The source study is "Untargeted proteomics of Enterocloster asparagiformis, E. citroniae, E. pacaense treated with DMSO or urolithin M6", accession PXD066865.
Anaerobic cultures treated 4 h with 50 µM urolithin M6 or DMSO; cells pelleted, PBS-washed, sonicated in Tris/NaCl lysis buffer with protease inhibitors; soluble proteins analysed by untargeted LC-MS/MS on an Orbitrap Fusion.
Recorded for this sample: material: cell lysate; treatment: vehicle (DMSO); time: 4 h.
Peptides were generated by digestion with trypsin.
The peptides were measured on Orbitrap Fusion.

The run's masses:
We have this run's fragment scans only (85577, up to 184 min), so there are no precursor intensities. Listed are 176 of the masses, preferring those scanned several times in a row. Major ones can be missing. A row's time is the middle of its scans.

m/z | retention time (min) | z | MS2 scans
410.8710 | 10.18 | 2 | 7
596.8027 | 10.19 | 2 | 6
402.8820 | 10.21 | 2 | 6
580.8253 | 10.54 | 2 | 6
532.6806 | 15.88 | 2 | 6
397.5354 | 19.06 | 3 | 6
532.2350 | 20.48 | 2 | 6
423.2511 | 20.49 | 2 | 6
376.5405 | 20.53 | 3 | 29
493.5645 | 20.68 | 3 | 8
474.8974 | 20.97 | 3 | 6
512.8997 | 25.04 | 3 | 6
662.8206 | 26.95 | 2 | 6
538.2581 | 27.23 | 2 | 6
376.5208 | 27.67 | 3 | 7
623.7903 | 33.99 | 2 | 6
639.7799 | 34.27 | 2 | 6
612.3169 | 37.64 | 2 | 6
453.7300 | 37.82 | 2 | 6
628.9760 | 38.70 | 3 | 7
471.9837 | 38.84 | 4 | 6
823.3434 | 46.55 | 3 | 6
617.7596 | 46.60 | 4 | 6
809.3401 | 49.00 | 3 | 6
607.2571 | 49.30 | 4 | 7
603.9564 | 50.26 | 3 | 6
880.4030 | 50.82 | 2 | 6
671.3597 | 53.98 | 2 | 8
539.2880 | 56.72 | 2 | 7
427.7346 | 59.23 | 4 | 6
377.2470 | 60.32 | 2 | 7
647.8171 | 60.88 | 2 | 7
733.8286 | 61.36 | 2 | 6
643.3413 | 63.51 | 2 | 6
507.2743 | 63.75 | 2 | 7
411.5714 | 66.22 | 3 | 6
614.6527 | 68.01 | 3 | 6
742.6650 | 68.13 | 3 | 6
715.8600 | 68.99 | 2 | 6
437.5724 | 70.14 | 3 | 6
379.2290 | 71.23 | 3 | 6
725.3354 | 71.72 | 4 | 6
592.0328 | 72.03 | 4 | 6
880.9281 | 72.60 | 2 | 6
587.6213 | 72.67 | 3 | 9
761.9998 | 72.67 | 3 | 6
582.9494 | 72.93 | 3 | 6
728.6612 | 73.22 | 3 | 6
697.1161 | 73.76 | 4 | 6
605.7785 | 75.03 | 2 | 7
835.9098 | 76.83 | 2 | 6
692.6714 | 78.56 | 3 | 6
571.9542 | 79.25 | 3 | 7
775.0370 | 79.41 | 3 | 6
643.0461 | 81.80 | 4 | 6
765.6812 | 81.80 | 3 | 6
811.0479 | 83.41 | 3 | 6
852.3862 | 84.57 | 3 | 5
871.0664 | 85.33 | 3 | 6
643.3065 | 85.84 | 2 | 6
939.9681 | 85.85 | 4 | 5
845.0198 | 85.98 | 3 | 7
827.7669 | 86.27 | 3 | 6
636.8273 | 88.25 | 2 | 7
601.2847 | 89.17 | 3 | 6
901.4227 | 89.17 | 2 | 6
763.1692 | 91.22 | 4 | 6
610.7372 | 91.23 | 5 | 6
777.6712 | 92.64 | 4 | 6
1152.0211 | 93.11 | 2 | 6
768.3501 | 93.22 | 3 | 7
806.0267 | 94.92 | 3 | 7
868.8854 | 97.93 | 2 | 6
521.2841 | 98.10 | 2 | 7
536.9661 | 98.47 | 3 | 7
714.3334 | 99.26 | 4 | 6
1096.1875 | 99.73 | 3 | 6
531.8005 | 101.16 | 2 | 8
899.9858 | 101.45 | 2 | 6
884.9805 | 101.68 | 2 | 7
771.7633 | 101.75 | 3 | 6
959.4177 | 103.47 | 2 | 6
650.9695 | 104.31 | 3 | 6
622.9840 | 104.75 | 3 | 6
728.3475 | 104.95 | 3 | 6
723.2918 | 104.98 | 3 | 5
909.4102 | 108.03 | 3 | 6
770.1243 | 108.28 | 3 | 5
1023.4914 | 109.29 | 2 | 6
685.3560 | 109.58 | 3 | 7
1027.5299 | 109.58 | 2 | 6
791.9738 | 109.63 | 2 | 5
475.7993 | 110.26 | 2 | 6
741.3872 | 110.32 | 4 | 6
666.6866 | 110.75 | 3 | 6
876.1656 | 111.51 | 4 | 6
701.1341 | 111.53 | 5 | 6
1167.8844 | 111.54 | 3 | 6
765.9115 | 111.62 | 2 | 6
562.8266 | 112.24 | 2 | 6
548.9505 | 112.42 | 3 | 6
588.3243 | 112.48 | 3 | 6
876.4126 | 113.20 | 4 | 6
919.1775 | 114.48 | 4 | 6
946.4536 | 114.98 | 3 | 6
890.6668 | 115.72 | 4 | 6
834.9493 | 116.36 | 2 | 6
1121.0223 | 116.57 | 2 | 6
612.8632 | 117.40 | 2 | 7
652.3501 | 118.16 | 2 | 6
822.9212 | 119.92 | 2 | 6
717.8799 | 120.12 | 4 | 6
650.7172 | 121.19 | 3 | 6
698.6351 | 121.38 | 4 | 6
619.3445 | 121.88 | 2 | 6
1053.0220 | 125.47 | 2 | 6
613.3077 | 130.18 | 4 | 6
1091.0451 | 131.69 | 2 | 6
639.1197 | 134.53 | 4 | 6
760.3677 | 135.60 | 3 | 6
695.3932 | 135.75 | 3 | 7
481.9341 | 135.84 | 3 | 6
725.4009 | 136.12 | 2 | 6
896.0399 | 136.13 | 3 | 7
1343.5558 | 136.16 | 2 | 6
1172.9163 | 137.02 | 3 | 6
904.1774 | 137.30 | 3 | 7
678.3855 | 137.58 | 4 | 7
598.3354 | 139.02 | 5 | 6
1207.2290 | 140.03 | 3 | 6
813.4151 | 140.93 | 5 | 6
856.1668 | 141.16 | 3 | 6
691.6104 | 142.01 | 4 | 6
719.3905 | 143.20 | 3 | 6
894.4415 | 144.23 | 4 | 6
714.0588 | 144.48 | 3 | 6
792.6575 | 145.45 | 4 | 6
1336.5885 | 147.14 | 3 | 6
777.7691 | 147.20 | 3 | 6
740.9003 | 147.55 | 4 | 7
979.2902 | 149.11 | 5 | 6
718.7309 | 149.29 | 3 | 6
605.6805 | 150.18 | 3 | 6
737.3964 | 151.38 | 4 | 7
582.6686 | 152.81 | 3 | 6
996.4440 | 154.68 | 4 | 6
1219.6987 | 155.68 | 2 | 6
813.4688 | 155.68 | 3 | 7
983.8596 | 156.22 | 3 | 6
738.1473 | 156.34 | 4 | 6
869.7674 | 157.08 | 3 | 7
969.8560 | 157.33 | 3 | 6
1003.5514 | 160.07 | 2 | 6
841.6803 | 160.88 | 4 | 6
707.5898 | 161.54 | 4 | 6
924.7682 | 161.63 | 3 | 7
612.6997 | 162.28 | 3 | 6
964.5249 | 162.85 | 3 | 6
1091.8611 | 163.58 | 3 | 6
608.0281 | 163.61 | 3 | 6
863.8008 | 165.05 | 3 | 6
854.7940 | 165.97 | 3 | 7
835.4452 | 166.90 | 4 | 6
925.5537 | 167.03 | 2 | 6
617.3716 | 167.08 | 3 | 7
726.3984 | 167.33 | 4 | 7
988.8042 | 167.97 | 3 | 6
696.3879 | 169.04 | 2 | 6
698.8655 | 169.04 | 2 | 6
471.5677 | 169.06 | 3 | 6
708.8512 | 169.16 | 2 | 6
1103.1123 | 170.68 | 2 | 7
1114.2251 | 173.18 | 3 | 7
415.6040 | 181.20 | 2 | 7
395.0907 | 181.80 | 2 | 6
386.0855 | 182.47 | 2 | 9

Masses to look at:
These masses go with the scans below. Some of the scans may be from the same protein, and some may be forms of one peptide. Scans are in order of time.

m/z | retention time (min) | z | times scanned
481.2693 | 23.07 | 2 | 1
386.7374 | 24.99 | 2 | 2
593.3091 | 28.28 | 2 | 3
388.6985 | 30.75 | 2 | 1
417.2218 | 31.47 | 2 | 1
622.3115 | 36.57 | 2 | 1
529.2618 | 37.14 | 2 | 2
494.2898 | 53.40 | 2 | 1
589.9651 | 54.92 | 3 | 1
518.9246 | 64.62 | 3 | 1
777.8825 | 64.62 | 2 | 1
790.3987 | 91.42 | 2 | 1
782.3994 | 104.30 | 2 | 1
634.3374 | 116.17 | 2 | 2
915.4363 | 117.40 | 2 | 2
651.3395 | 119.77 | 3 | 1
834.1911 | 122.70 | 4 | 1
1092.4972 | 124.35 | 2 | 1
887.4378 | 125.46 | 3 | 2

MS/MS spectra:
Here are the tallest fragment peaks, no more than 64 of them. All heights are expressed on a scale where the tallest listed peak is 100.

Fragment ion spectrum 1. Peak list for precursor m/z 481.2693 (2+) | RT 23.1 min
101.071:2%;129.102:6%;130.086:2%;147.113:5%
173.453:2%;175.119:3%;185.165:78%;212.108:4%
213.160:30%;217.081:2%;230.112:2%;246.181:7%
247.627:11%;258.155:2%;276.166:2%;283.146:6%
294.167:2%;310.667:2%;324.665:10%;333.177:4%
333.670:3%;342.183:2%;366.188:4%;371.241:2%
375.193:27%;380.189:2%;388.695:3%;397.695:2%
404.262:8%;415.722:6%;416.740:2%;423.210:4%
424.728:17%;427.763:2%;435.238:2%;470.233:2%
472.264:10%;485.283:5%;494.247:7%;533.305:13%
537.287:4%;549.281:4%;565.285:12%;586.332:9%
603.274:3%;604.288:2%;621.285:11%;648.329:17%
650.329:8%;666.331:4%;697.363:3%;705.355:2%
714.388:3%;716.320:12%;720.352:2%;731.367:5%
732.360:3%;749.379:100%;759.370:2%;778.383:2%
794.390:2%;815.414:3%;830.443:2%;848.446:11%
Assigned peaks:
749.38 → y_6
185.17 → a_2
213.16 → b_2
375.19 → y_6^2
648.33 → y_5
424.73 → y_7^2
533.31 → y_4
848.45 → y_7
472.26 → precursor-H2O^2
324.67 → y_5^2
404.26 → y_3
129.10 → y_1-H2O
415.72 → y_7-H2O^2
731.37 → y_6-H2O
147.11 → y_1
366.19 → y_6-H2O^2
732.36 → y_6-NH3
815.41 → b_7
258.16 → internal-TR
130.09 → y_1-NH3
830.44 → y_7-H2O
217.08 → internal-TD
Proposed sequence: IVTDETRK
Match probability: 99%
Likely also present: RHEAATQTNIM[Oxidation]R (3+), giving y_1 175.12, b_2 294.17, b_3 423.21, y_3 435.24, b_4 494.25, y_4 549.28, b_5 565.29, y_5 650.33, b_6 666.33, y_6 778.38, b_7 794.39

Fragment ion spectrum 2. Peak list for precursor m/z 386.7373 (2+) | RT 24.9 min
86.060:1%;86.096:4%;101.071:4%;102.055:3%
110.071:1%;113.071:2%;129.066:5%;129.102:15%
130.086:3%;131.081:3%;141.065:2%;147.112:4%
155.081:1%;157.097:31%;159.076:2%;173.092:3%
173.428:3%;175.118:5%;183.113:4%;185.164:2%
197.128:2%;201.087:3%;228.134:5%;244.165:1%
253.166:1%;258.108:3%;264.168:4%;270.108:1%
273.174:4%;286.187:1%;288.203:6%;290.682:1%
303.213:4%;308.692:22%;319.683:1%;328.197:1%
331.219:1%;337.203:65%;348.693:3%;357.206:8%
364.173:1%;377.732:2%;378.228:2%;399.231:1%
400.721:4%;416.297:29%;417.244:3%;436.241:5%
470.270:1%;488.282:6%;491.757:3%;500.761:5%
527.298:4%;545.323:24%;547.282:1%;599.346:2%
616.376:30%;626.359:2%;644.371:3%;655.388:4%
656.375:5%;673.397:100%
Assigned peaks:
673.40 → y_6
337.20 → y_6^2
157.10 → b_2
616.38 → y_5
416.30 → y_3
308.69 → y_5^2
129.10 → a_2
228.13 → b_3
129.07 → internal-GA
656.38 → y_6-NH3
264.17 → y_4-H2O^2
147.11 → y_1
86.10 → imm L/I
303.21 → y_2
655.39 → y_6-H2O
273.17 → y_4^2
101.07 → internal-GA-CO
173.09 → internal-AE-CO
201.09 → internal-AE
102.06 → imm E
258.11 → internal-GAE
130.09 → y_1-NH3
626.36 → b_6
377.73 → precursor-H2O^2
599.35 → y_5-NH3
378.23 → precursor-NH3^2
470.27 → internal-AELR
328.20 → y_6-H2O^2
286.19 → y_2-NH3
399.23 → internal-ELR
Proposed sequence: VGAELRK
Match probability: 98%

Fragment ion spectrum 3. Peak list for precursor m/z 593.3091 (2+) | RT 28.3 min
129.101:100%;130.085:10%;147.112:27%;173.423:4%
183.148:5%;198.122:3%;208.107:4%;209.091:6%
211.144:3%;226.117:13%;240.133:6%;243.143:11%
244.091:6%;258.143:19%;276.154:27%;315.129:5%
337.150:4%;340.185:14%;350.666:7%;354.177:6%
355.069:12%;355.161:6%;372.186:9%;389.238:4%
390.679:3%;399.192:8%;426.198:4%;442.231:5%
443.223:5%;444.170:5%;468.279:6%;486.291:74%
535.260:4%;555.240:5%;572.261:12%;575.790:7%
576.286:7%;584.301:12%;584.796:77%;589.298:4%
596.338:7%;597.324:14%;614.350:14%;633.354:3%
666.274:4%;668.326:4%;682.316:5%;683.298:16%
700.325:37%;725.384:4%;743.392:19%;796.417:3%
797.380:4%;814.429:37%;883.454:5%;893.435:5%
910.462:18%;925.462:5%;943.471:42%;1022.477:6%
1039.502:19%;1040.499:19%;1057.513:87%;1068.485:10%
Assigned peaks:
129.10 → y_1-H2O
1057.51 → y_9
584.80 → precursor-NH3^2
486.29 → y_4
943.47 → y_8
814.43 → y_7
700.33 → b_6
147.11 → y_1
276.15 → y_2
743.39 → y_6
1040.50 → b_9 13C
1039.50 → b_9
258.14 → y_2-H2O
910.46 → b_8
683.30 → b_6-NH3
614.35 → y_5
597.32 → y_5-NH3
340.19 → internal-PLE
226.12 → b_2-NH3
584.30 → precursor-H2O^2
572.26 → b_5
243.14 → b_2
130.09 → y_1-NH3
372.19 → b_3
399.19 → b_7^2
596.34 → y_5-H2O
350.67 → b_6^2
355.16 → b_3-NH3
244.09 → internal-NE
354.18 → b_3-H2O
1022.48 → b_9-NH3
468.28 → y_4-H2O
444.17 → internal-NEAE
315.13 → internal-NEA
925.46 → y_8-H2O
443.22 → b_4
555.24 → b_5-NH3
183.15 → internal-PL-CO
682.32 → b_6-H2O
893.44 → b_8-NH3
426.20 → b_4-NH3
725.38 → y_6-H2O
797.38 → b_7
389.24 → y_3
796.42 → y_7-H2O
390.68 → b_7-NH3^2
211.14 → internal-PL
Proposed sequence: KNEAEQPLEK
Match probability: 99%

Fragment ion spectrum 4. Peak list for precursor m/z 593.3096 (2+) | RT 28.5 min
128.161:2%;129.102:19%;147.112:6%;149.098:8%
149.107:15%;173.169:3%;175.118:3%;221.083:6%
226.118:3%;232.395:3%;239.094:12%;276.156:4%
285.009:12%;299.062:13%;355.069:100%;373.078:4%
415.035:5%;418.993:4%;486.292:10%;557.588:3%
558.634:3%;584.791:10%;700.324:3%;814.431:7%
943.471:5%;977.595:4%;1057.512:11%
Same precursor as scan 3 and at about the same time. Shared peaks include scan 3's b_6, y_1, y_2, y_4, y_7, y_8 and y_9.
Assigned peaks:
129.10 → y_1-H2O
1057.51 → y_9
584.79 → precursor-NH3^2
486.29 → y_4
814.43 → y_7
147.11 → y_1
943.47 → y_8
276.16 → y_2
700.32 → b_6
226.12 → b_2-NH3
Proposed sequence: KNEAEQPLEK
Match probability: 99%

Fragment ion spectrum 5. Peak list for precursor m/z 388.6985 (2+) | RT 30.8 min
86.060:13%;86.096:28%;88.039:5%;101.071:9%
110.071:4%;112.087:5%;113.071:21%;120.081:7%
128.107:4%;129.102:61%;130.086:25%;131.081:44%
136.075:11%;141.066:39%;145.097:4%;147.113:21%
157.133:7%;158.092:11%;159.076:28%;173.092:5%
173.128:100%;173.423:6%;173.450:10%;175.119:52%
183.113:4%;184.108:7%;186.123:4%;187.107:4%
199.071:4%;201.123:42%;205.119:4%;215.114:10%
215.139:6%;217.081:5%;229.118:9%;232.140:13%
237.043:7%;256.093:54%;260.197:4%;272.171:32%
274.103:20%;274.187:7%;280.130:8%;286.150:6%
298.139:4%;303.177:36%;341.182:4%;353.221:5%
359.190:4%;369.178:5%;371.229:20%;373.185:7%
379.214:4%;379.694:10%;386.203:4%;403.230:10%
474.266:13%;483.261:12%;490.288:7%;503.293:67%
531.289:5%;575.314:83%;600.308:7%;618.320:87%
Assigned peaks:
173.13 → internal-LS-CO
618.32 → y_6
503.29 → y_5
256.09 → b_3-H2O
175.12 → y_1
131.08 → a_2
201.12 → internal-LS
141.07 → b_2-H2O
303.18 → y_3
86.10 → imm L/I
159.08 → b_2
274.10 → b_3
232.14 → y_2
158.09 → y_1-NH3
379.69 → precursor-H2O^2
215.11 → y_2-NH3
229.12 → internal-DL
600.31 → y_6-H2O
373.19 → y_4-NH3
286.15 → y_3-NH3
217.08 → internal-TD
112.09 → imm R-NH3
88.04 → imm D
369.18 → b_4-H2O
199.07 → internal-TD-H2O
183.11 → internal-LS-H2O
Proposed sequence: GTDLSAGR
Match probability: 70%

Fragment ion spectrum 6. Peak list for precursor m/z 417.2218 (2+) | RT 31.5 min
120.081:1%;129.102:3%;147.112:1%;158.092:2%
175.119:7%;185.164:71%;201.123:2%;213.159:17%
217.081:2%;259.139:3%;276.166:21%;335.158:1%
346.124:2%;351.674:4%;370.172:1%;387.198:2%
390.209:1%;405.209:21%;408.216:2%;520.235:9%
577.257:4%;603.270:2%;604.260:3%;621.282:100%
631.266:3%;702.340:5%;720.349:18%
Against scan 1, the neutral mass is about 128.10 Da lighter. Recurring here: scan 1's b_2. Shifted by that mass: that scan's y_3 to 276.17 (y_2 here), y_4 to 405.21 (y_3 here), y_5 to 520.24 (y_4 here), y_6 to 621.28 (y_5 here), y_7 to 720.35 (y_6 here).
Assigned peaks:
621.28 → y_5
185.16 → a_2
405.21 → y_3
276.17 → y_2
720.35 → y_6
213.16 → b_2
520.24 → y_4
175.12 → y_1
702.34 → y_6-H2O
351.67 → y_6-H2O^2
259.14 → y_2-NH3
604.26 → y_5-NH3
408.22 → precursor-H2O^2
158.09 → y_1-NH3
217.08 → internal-TD
387.20 → y_3-H2O
346.12 → internal-TDE
603.27 → y_5-H2O
201.12 → internal-VT
Proposed sequence: IVTDETR
Match probability: 99%

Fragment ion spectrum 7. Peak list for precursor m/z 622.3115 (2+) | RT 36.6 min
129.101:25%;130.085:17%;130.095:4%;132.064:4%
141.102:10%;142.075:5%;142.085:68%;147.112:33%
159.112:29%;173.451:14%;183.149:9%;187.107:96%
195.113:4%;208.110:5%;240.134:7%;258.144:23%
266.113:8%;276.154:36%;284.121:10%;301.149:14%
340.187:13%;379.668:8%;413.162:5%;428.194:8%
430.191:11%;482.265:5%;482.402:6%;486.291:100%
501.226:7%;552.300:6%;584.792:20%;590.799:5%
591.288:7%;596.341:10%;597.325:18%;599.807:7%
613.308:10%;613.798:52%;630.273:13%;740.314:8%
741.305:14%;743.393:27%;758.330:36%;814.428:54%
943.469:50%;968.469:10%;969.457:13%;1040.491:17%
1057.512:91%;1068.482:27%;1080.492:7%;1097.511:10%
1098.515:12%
Against scan 4, the neutral mass is about 58.00 Da heavier. Recurring here: scan 4's y_1, y_2, y_4, y_7, y_8 and y_9. Moved by the same mass: that scan's b_6 to 758.33.
Assigned peaks:
486.29 → y_4
1057.51 → y_9
814.43 → y_7
613.80 → precursor-NH3^2
943.47 → y_8
276.15 → y_2
758.33 → b_6
147.11 → y_1
159.11 → a_1
743.39 → y_6
129.10 → y_1-H2O
258.14 → y_2-H2O
597.33 → y_5-NH3
130.09 → y_1-NH3
1040.49 → y_9-NH3
301.15 → b_2
741.31 → b_6-NH3
630.27 → b_5
340.19 → internal-PLE
1098.52 → b_9 13C
430.19 → b_3
284.12 → b_2-NH3
968.47 → b_8
1097.51 → b_9
613.31 → precursor-H2O^2
596.34 → y_5-H2O
740.31 → b_6-H2O
379.67 → b_6^2
428.19 → b_7^2
501.23 → b_4
1080.49 → b_9-NH3
413.16 → b_3-NH3
Proposed sequence: K[Carboxymethyl]NEAEQPLEK
Match probability: 75%

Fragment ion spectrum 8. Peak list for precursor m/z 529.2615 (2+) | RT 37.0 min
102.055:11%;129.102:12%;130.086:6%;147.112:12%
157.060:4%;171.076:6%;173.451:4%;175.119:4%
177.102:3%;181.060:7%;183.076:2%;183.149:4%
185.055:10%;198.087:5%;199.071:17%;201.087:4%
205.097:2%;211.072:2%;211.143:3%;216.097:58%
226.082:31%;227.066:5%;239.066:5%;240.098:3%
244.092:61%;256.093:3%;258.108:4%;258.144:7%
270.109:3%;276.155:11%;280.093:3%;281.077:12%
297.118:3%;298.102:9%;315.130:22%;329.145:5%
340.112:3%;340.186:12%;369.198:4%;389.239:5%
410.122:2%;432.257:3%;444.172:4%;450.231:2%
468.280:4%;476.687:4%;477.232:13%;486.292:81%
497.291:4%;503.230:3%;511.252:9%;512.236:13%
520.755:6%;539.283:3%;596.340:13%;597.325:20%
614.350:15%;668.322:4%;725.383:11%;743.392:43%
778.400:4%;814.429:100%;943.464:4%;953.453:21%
Relative to scan 3, this peptide measures about 128.10 Da lighter. Shared peaks include that scan's y_1, y_2, y_3, y_4, y_5, y_6, y_7 and y_8. Shifted by that mass: that scan's b_3 to 244.09 (b_2 here), b_4 to 315.13 (b_3 here), b_5 to 444.17 (b_4 here).
Assigned peaks:
814.43 → y_7
486.29 → y_4
244.09 → b_2
216.10 → a_2
743.39 → y_6
226.08 → b_2-H2O
315.13 → b_3
597.33 → y_5-NH3
614.35 → y_5
596.34 → y_5-H2O
147.11 → y_1
340.19 → internal-PLE
129.10 → y_1-H2O
276.16 → y_2
725.38 → y_6-H2O
102.06 → imm E
298.10 → b_3-NH3
258.14 → y_2-H2O
130.09 → y_1-NH3
329.15 → internal-AEQ
227.07 → b_2-NH3
389.24 → y_3
444.17 → b_4
258.11 → internal-EQ
468.28 → y_4-H2O
183.15 → internal-PL-CO
201.09 → internal-EA
943.46 → y_8
240.10 → internal-EQ-H2O
297.12 → b_3-H2O
211.14 → internal-PL
183.08 → internal-EA-H2O
Proposed sequence: NEAEQPLEK
Match probability: 99%

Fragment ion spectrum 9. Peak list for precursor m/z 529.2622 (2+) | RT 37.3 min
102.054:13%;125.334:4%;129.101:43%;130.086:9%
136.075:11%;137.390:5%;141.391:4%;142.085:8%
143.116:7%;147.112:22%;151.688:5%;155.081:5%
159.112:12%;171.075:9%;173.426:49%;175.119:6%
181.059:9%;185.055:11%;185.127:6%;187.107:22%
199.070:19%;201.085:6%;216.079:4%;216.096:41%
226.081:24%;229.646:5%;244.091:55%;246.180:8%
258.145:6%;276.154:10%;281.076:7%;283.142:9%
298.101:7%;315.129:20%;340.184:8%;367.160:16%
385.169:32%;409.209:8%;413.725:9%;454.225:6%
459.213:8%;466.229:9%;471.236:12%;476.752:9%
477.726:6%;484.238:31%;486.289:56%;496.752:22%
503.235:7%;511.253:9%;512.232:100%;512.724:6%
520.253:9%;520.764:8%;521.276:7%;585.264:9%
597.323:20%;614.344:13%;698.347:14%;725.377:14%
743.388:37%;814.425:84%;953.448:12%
The same precursor as scan 8 and at about the same time. Shared peaks include scan 8's b_2, b_3, y_1, y_2, y_4, y_5, y_6 and y_7.
Assigned peaks:
814.43 → y_7
486.29 → y_4
244.09 → b_2
129.10 → y_1-H2O
216.10 → a_2
743.39 → y_6
226.08 → b_2-H2O
147.11 → y_1
315.13 → b_3
597.32 → y_5-NH3
725.38 → y_6-H2O
614.34 → y_5
102.05 → imm E
276.15 → y_2
520.25 → precursor-H2O^2
130.09 → y_1-NH3
340.18 → internal-PLE
298.10 → b_3-NH3
201.09 → internal-EA
258.15 → y_2-H2O
Proposed sequence: NEAEQPLEK
Match probability: 99%

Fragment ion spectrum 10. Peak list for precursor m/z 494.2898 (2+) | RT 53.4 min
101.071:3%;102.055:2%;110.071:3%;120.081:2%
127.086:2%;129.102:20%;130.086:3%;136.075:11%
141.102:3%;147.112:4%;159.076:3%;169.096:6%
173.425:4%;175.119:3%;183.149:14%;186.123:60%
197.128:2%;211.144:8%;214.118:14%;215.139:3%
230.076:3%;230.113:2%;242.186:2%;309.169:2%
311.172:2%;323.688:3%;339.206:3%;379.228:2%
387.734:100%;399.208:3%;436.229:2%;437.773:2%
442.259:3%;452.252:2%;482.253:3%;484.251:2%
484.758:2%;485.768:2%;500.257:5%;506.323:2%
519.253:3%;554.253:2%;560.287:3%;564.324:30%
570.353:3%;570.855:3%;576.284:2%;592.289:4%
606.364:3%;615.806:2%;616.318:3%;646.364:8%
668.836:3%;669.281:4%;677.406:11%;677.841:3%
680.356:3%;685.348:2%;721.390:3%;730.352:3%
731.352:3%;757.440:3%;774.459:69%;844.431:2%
Assigned peaks:
387.73 → y_7^2
774.46 → y_7
186.12 → a_2
564.32 → y_5
129.10 → y_1-H2O
214.12 → b_2
183.15 → internal-PL-CO
677.41 → y_6
211.14 → internal-PL
147.11 → y_1
757.44 → y_7-NH3
130.09 → y_1-NH3
339.21 → y_6^2
120.08 → imm F
311.17 → b_3
197.13 → internal-VP
Proposed sequence: NVPLGGFRK
Match probability: 70%

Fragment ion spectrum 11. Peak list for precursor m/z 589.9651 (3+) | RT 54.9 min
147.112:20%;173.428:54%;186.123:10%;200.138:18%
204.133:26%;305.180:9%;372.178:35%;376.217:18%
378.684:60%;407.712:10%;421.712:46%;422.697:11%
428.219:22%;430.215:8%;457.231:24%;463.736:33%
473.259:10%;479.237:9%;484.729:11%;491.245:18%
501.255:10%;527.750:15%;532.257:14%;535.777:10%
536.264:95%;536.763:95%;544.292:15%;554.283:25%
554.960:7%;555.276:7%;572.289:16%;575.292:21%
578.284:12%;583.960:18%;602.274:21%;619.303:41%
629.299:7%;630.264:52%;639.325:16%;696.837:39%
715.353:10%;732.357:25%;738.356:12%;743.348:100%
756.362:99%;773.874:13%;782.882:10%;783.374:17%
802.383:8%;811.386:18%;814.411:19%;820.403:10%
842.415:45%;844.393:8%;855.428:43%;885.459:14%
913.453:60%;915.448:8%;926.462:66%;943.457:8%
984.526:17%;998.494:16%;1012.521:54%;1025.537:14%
Assigned peaks:
743.35 → b_7
756.36 → y_7
926.46 → y_9
913.45 → b_9
378.68 → y_7^2
1012.52 → b_10
630.26 → b_6
421.71 → b_8^2
842.42 → b_8
855.43 → y_8
619.30 → y_6
696.84 → b_13^2
372.18 → b_7^2
463.74 → y_9^2
204.13 → y_2
732.36 → b_14^2
457.23 → b_9^2
428.22 → y_8^2
602.27 → y_6-NH3
575.29 → b_11^2
147.11 → y_1
583.96 → precursor-H2O^3
376.22 → y_4
811.39 → b_16^2
491.25 → y_5
984.53 → a_10
639.33 → b_12^2
885.46 → a_9
1025.54 → y_10
773.87 → b_15-H2O^2
738.36 → y_7-H2O
782.88 → b_15^2
715.35 → a_7
186.12 → y_2-H2O
305.18 → y_3
802.38 → b_16-H2O^2
Proposed sequence: GRGTPC[+58.0055]LVAVHQDATGK
Match probability: 90%

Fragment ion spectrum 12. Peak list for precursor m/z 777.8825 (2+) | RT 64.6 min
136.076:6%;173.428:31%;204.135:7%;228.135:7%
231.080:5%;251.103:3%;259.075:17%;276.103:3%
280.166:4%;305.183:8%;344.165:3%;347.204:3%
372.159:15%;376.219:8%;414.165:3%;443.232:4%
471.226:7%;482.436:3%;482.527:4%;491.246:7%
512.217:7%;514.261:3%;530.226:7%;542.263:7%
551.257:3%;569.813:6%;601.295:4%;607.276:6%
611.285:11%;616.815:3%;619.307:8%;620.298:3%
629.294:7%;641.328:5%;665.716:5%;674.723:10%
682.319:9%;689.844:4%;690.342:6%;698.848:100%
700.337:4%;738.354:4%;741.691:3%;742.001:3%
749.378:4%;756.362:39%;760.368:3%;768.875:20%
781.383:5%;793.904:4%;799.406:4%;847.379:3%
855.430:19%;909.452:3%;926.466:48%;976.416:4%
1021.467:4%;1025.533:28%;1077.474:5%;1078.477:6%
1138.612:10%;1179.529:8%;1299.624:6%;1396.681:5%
Compared with scan 11, this peptide measures about 213.12 Da lighter. The peaks in common include that scan's y_3, y_4, y_5, y_6, y_7, y_8, y_9 and y_10. Shifted by that mass: scan 11's b_7 to 530.23 (b_5 here), b_8 to 629.29 (b_6 here), b_9 to 700.34 (b_7 here), b_10 to 799.41 (b_8 here).
Assigned peaks:
698.85 → y_13^2
926.47 → y_9
756.36 → y_7
1025.53 → y_10
768.88 → precursor-H2O^2
855.43 → y_8
259.08 → internal-PC[+58.0055]
372.16 → internal-PC[+58.0055]L
611.29 → b_6-H2O
1138.61 → y_11
682.32 → b_7-H2O
619.31 → y_6
305.18 → y_3
1179.53 → b_11
376.22 → y_4
530.23 → b_5
228.14 → a_3
491.25 → y_5
542.26 → internal-PC[+58.0055]LVA
629.29 → b_6
204.14 → y_2
512.22 → b_5-H2O
471.23 → internal-PC[+58.0055]LV
569.81 → y_11^2
690.34 → y_13-NH3^2
1299.62 → y_12
1396.68 → y_13
781.38 → b_8-H2O
641.33 → y_12-H2O^2
231.08 → internal-PC[+58.0055]-CO
700.34 → b_7
601.30 → y_6-H2O
749.38 → y_14^2
689.84 → y_13-H2O^2
738.35 → y_7-H2O
799.41 → b_8
909.45 → y_9-NH3
Proposed sequence: GTPC[+58.0055]LVAVHQDATGK
Match probability: 90%

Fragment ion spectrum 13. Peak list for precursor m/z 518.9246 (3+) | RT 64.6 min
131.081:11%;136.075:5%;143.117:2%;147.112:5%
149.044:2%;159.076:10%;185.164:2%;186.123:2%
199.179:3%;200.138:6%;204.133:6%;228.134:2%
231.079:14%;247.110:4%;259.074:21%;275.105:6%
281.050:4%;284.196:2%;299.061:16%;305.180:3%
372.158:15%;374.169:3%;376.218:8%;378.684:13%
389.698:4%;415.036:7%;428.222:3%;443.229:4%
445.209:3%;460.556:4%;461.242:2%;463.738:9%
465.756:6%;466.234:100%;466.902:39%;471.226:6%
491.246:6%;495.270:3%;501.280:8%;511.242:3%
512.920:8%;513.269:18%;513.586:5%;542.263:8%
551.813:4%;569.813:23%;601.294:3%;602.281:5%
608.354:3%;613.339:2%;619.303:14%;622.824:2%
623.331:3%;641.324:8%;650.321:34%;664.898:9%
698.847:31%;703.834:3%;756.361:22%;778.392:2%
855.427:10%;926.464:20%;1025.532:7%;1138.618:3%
The same neutral mass as scan 12, in a different charge state and at about the same time. The peaks in common include that scan's y_6, y_7, y_8, y_9, y_10, y_11, y_11^2 and y_13^2.
Assigned peaks:
466.23 → y_13^3
650.32 → y_12^2
698.85 → y_13^2
569.81 → y_11^2
756.36 → y_7
259.07 → internal-PC[+58.0055]
926.46 → y_9
513.27 → y_10^2
372.16 → internal-PC[+58.0055]L
231.08 → internal-PC[+58.0055]-CO
619.30 → y_6
378.68 → y_7^2
131.08 → a_2
159.08 → b_2
855.43 → y_8
463.74 → y_9^2
542.26 → internal-PC[+58.0055]LVA
376.22 → y_4
512.92 → precursor-H2O^3
1025.53 → y_10
491.25 → y_5
275.11 → internal-C[+58.0055]L
204.13 → y_2
471.23 → internal-PC[+58.0055]LV
602.28 → y_6-NH3
147.11 → y_1
247.11 → internal-C[+58.0055]L-CO
428.22 → y_8^2
1138.62 → y_11
305.18 → y_3
601.29 → y_6-H2O
445.21 → internal-C[+58.0055]LVA
186.12 → y_2-H2O
228.13 → a_3
284.20 → internal-LVA
Proposed sequence: GTPC[+58.0055]LVAVHQDATGK
Match probability: 90%

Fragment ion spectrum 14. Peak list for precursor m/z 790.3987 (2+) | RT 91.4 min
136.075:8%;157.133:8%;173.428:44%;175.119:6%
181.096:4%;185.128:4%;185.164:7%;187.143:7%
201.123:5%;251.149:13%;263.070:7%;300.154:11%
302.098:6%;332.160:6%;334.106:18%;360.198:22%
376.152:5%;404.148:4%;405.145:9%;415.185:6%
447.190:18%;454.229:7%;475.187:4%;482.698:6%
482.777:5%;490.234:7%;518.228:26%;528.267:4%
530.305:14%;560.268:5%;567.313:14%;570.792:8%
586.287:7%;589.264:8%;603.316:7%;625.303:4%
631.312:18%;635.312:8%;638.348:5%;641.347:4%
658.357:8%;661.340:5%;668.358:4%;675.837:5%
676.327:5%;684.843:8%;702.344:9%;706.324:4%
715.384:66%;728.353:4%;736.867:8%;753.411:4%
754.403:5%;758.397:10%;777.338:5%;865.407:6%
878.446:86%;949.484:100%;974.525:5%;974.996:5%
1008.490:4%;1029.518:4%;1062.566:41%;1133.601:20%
Assigned peaks:
949.48 → y_10
878.45 → y_9
715.38 → y_8
1062.57 → y_11
518.23 → b_5
360.20 → y_4
1133.60 → y_12
631.31 → b_6
447.19 → b_4
334.11 → internal-DM[Oxidation]A
530.31 → y_6
567.31 → y_12^2
300.15 → b_3
758.40 → precursor-CH4SO^2
702.34 → b_7
658.36 → y_7
136.08 → imm Y
157.13 → a_2
454.23 → b_5-CH4SO
263.07 → internal-DM[Oxidation]
490.23 → a_5
603.32 → a_6
332.16 → internal-M[Oxidation]AL
175.12 → y_1
865.41 → b_8
638.35 → b_7-CH4SO
376.15 → internal-LDM[Oxidation]
185.13 → b_2
Proposed sequence: ALDM[Oxidation]ALAYGQGIGGAR
Match probability: 99%

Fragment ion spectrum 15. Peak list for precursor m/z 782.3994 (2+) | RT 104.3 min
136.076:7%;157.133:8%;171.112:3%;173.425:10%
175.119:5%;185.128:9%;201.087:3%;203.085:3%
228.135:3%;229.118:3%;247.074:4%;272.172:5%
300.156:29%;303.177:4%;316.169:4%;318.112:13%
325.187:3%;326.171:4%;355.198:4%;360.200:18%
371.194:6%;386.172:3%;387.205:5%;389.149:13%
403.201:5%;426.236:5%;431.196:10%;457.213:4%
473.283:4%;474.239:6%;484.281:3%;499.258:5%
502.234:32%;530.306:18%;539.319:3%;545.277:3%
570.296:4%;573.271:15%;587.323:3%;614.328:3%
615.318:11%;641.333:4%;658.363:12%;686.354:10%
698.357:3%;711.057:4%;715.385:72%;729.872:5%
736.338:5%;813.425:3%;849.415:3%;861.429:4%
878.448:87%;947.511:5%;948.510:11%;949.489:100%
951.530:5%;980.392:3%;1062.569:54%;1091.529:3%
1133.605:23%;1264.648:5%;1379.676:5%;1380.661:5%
Compared with scan 14, the neutral mass is about 16.00 Da lighter. The peaks in common include scan 14's y_4, y_6, y_7, y_8, y_9, y_10, y_11 and y_12. Moved by the same mass: scan 14's b_4 to 431.20, b_5 to 502.23, b_6 to 615.32, b_7 to 686.35, b_8 to 849.42.
Assigned peaks:
949.49 → y_10
878.45 → y_9
715.39 → y_8
1062.57 → y_11
502.23 → b_5
300.16 → b_3
1133.61 → y_12
360.20 → y_4
530.31 → y_6
318.11 → internal-DMA
658.36 → y_7
615.32 → b_6
431.20 → b_4
686.35 → b_7
185.13 → b_2
157.13 → a_2
136.08 → imm Y
474.24 → a_5
1379.68 → y_14
175.12 → y_1
387.21 → internal-MALA
1264.65 → y_13
403.20 → a_4
641.33 → y_7-NH3
247.07 → internal-DM
316.17 → internal-MAL
473.28 → y_5
861.43 → y_9-NH3
303.18 → y_3
1091.53 → b_11
229.12 → internal-LD
228.14 → internal-GIG
587.32 → a_6
698.36 → y_8-NH3
203.09 → internal-MA
849.42 → b_8
171.11 → internal-GI
Proposed sequence: ALDMALAYGQGIGGAR
Match probability: 99%

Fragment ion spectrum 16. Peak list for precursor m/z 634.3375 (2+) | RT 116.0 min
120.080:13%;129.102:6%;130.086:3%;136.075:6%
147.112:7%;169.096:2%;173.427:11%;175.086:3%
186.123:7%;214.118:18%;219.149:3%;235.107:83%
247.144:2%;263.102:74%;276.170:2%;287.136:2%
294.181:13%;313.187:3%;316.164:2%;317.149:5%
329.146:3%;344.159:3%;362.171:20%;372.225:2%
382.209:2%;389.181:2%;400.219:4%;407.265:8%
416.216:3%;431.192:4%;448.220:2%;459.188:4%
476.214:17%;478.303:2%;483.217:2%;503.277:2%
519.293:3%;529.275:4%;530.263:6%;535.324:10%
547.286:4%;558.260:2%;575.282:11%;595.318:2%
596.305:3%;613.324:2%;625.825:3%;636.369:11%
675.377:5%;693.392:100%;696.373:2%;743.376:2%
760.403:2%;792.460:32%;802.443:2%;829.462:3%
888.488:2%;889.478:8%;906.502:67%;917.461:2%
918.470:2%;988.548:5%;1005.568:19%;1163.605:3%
Assigned peaks:
693.39 → y_7
235.11 → a_2
263.10 → b_2
906.50 → y_9
792.46 → y_8
362.17 → b_3
1005.57 → y_10
214.12 → internal-VN
476.21 → b_4
120.08 → imm F
294.18 → y_2
575.28 → b_5
636.37 → y_6
535.32 → y_5
889.48 → y_9-NH3
407.27 → y_3
147.11 → y_1
186.12 → internal-VN-CO
129.10 → y_1-H2O
988.55 → y_10-NH3
675.38 → y_7-H2O
547.29 → a_5
459.19 → b_4-NH3
625.83 → precursor-NH3^2
130.09 → y_1-NH3
313.19 → internal-VNV
344.16 → b_3-H2O
219.15 → internal-FV-CO
558.26 → b_5-NH3
287.14 → internal-GTGA
888.49 → y_9-H2O
478.30 → y_4
448.22 → a_4
276.17 → y_2-H2O
247.14 → internal-FV
Proposed sequence: DFVNVGTGALFK
Match probability: 99%

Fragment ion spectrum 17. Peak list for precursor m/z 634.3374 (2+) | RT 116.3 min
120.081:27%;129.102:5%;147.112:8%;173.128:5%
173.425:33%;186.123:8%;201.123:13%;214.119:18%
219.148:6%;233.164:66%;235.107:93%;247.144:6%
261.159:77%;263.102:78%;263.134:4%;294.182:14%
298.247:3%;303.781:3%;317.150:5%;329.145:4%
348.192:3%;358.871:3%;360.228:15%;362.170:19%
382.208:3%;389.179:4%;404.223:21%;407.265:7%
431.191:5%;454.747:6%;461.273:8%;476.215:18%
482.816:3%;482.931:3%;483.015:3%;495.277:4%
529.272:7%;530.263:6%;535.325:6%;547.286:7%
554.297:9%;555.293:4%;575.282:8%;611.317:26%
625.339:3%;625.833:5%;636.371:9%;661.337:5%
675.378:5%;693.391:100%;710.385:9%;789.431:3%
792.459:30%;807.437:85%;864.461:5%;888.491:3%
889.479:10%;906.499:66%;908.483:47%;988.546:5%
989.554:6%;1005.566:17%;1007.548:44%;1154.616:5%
Same precursor as scan 16 and at about the same time. Shared peaks include that scan's y_2, y_3, y_5, y_6, y_7, y_8, y_9 and y_10.
Assigned peaks:
693.39 → y_7
235.11 → a_2
263.10 → b_2
906.50 → y_9
792.46 → y_8
120.08 → imm F
362.17 → b_3
214.12 → internal-VN
476.22 → b_4
1005.57 → y_10
294.18 → y_2
889.48 → y_9-NH3
636.37 → y_6
147.11 → y_1
575.28 → b_5
461.27 → y_4-NH3
186.12 → internal-VN-CO
547.29 → a_5
407.27 → y_3
247.14 → internal-FV
989.55 → y_10-NH3 13C
219.15 → internal-FV-CO
535.33 → y_5
988.55 → y_10-NH3
675.38 → y_7-H2O
129.10 → y_1-H2O
888.49 → y_9-H2O
Proposed sequence: DFVNVGTGALFK
Match probability: 99%
Likely also present: LFVTPVGPYFK (2+), giving b_2 261.16, b_3 360.23, y_4 554.30, y_5 611.32, y_6 710.39, y_7 807.44, y_8 908.48, y_9 1007.55, y_10 1154.62

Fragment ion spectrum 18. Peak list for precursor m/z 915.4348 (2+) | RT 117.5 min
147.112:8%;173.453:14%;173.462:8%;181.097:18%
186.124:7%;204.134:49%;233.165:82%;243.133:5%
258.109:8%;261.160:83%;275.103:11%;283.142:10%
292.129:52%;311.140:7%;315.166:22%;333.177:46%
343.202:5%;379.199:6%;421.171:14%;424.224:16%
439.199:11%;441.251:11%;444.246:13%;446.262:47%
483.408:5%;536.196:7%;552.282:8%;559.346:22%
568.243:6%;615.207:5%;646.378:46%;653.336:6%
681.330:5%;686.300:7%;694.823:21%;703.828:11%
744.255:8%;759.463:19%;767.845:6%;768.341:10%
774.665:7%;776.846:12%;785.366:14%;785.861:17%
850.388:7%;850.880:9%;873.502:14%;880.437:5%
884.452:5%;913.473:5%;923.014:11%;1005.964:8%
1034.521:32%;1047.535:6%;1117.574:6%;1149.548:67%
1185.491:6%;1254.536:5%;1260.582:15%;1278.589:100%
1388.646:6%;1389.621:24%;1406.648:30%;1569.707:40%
Assigned peaks:
1278.59 → y_11
261.16 → b_2
233.17 → a_2
1149.55 → y_10
292.13 → internal-YQ
204.13 → y_2
446.26 → y_4
646.38 → y_6
333.18 → y_3
1569.71 → y_13
1034.52 → y_9
1406.65 → y_12
1389.62 → y_12-NH3
315.17 → y_3-H2O
559.35 → y_5
694.82 → y_12-H2O^2
759.46 → y_7
785.86 → y_13^2 13C
424.22 → b_3
1260.58 → y_11-H2O
421.17 → internal-YQE
873.50 → y_8
785.37 → y_13^2
776.85 → y_13-NH3^2
703.83 → y_12^2
439.20 → internal-FYQ
283.14 → internal-FY-CO
552.28 → b_4
147.11 → y_1
258.11 → internal-QE
311.14 → internal-FY
536.20 → internal-YQED
186.12 → y_2-H2O
850.39 → y_14-NH3^2
1388.65 → y_12-H2O
568.24 → internal-FYQE
243.13 → internal-LE
681.33 → b_5
Proposed sequence: IFYQEDC[+58.0055]NLSLLEGK
Match probability: 90%

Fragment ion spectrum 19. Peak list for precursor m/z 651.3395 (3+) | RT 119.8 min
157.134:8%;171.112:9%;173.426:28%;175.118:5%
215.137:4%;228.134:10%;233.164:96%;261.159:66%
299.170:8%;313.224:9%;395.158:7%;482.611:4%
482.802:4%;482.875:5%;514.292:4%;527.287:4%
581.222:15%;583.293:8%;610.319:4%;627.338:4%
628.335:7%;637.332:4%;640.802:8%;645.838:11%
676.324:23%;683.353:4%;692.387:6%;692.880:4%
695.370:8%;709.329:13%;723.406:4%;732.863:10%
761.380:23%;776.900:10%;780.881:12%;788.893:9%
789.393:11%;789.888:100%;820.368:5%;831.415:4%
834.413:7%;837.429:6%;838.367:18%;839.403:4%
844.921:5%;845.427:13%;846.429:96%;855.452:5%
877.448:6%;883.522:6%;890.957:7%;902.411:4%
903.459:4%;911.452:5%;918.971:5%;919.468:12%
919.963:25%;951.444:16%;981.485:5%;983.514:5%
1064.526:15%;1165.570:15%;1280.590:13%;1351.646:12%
Assigned peaks:
789.89 → y_15^2
846.43 → y_16^2
233.16 → a_2
261.16 → b_2
919.96 → y_17^2
676.32 → y_12^2
761.38 → y_14^2
838.37 → y_7
951.44 → y_8
1165.57 → y_10
581.22 → y_5
1064.53 → y_9
1280.59 → y_11
709.33 → y_6
780.88 → y_15-H2O^2
1351.65 → y_12
228.13 → internal-IGG
732.86 → y_13^2
171.11 → internal-IG
640.80 → y_11^2
299.17 → internal-GGLA
583.29 → y_10^2
395.16 → y_3
837.43 → y_16-H2O^2
911.45 → y_17-NH3^2
903.46 → b_17^2
215.14 → internal-TL
Proposed sequence: IFIGGLADTLIEKGEC[+58.0055]SK
Match probability: 90%

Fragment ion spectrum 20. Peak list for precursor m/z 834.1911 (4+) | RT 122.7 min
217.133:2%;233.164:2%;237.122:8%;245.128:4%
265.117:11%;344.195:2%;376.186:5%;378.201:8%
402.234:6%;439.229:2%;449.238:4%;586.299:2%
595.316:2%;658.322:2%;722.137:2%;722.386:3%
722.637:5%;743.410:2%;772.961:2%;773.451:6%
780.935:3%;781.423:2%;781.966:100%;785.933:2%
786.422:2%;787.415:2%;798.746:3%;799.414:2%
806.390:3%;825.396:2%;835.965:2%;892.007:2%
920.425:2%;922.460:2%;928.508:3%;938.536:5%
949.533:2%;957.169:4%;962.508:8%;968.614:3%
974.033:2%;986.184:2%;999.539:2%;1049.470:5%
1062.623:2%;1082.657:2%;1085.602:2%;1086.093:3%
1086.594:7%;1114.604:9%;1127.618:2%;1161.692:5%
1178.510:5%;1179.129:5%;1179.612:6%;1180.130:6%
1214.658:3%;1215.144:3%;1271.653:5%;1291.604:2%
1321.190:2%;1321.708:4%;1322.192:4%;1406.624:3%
Assigned peaks:
265.12 → b_2
1114.60 → y_20^2
962.51 → y_26^3
237.12 → a_2
378.20 → b_3
1086.59 → y_19^2 13C
938.54 → y_9
1271.65 → y_23^2
1179.13 → y_21^2
449.24 → b_4
1214.66 → y_22^2
1086.09 → y_19^2
986.18 → y_27^3
344.20 → internal-PFV
786.42 → y_21^3
785.93 → y_14^2
1321.19 → y_24^2
892.01 → y_16^2
743.41 → y_20^3
1085.60 → y_10
Proposed sequence: TYIAPFVNAEGPQYLVIEDKFPAGRPALEK
Match probability: 90%
Likely also present: LFDLEENGYFYTR (2+), giving b_3 376.19, y_3 439.23, y_4 586.30, y_7 920.43, y_8 1049.47, y_9 1178.51, y_11 1406.62

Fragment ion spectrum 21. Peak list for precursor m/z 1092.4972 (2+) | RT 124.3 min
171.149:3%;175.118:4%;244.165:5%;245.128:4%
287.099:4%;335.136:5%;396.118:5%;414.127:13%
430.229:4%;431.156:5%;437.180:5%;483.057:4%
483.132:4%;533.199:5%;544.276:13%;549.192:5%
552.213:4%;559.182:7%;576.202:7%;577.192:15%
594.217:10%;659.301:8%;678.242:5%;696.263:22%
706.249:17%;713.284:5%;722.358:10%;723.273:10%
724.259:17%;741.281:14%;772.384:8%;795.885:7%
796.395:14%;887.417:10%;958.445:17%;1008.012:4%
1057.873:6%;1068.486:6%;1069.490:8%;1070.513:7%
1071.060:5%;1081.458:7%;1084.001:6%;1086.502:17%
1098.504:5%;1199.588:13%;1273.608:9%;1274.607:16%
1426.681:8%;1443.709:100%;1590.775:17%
Assigned peaks:
1443.71 → y_13
724.26 → b_7-NH3
1590.78 → y_14
1086.50 → y_10
958.45 → y_9
577.19 → b_6-NH3
741.28 → b_7
1199.59 → y_11
544.28 → y_5
414.13 → b_5-NH3
887.42 → y_8
594.22 → b_6
723.27 → b_7-H2O
722.36 → y_13^2
659.30 → y_6
1069.49 → y_10-NH3
772.38 → y_7
1426.68 → y_13-NH3
576.20 → b_6-H2O
795.89 → y_14^2
1081.46 → b_10-NH3
1068.49 → y_10-H2O
1098.50 → b_10
431.16 → b_5
335.14 → internal-GNY
713.28 → a_7
430.23 → y_4
287.10 → internal-DGN
245.13 → internal-FP
Proposed sequence: GSDGNYFPFIQADIDNGPEK
Match probability: 99%

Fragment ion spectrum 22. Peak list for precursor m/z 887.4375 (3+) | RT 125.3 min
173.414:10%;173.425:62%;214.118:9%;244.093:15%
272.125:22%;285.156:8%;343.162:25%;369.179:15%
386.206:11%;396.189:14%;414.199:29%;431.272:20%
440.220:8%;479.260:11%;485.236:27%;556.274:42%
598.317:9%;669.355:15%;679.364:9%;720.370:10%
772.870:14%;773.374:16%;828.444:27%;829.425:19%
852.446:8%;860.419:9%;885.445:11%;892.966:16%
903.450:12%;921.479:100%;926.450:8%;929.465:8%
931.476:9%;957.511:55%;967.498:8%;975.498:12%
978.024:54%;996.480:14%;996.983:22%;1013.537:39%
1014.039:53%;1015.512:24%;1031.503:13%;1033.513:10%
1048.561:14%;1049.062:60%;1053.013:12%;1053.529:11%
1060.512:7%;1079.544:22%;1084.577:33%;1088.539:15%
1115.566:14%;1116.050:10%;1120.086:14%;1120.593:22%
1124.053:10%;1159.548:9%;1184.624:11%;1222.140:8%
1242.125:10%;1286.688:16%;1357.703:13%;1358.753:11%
Assigned peaks: none made
Proposed sequence: unidentified

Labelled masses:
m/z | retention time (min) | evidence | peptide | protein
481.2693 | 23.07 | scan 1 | IVTDETRK | ilvC
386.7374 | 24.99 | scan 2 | VGAELRK | ilvC
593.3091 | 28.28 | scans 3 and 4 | KNEAEQPLEK | ilvC
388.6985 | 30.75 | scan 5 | GTDLSAGR (uncertain) | Branched-chain amino acid ABC transporter, permease protein (C0D195), if the peptide is right
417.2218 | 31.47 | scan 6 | IVTDETR | ilvC
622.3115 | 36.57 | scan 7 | K[Carboxymethyl]NEAEQPLEK (uncertain) | ilvC, if the peptide is right
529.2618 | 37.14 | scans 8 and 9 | NEAEQPLEK | ilvC
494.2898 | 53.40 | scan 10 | NVPLGGFRK (uncertain) | Branched-chain amino acid ABC transporter, permease protein (C0D195), if the peptide is right
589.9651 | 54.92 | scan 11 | GRGTPC[+58.0055]LVAVHQDATGK | ilvC
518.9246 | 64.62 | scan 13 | GTPC[+58.0055]LVAVHQDATGK | ilvC
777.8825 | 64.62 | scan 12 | GTPC[+58.0055]LVAVHQDATGK | ilvC
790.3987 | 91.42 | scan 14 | ALDM[Oxidation]ALAYGQGIGGAR | ilvC
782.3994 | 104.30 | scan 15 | ALDMALAYGQGIGGAR | ilvC
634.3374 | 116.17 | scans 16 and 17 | DFVNVGTGALFK | Branched-chain amino acid ABC transporter, permease protein (C0D195)
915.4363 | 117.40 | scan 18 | IFYQEDC[+58.0055]NLSLLEGK | ilvC
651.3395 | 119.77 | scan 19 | IFIGGLADTLIEKGEC[+58.0055]SK | Mannitol dehydrogenase family protein (A0ABV1DH88)
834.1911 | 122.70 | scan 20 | TYIAPFVNAEGPQYLVIEDKFPAGRPALEK | Mannitol dehydrogenase family protein (A0ABV1DH88)
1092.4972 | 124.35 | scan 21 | GSDGNYFPFIQADIDNGPEK | Mannitol dehydrogenase family protein (A0ABV1DH88)
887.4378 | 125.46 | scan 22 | unlabelled | -

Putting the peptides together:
- Scans 1, 2, 3, 4, 6, 8, 9, 11, 12, 13, 14, 15 and 18: 9 peptides of Ketol-acid reductoisomerase (NADP(+)) (ilvC, C0D3T7, [Clostridium] asparagiforme). These scans cover residues 4-18, 144-176, 266-273 and 307-323 of its 336 residues. Scan 7 may belong here too.
- Scans 19, 20 and 21: 3 peptides of Mannitol dehydrogenase family protein (WMQ36_29890, A0ABV1DH88, Enterocloster hominis). These scans cover residues 50-67, 152-171 and 279-308 of its 536 residues.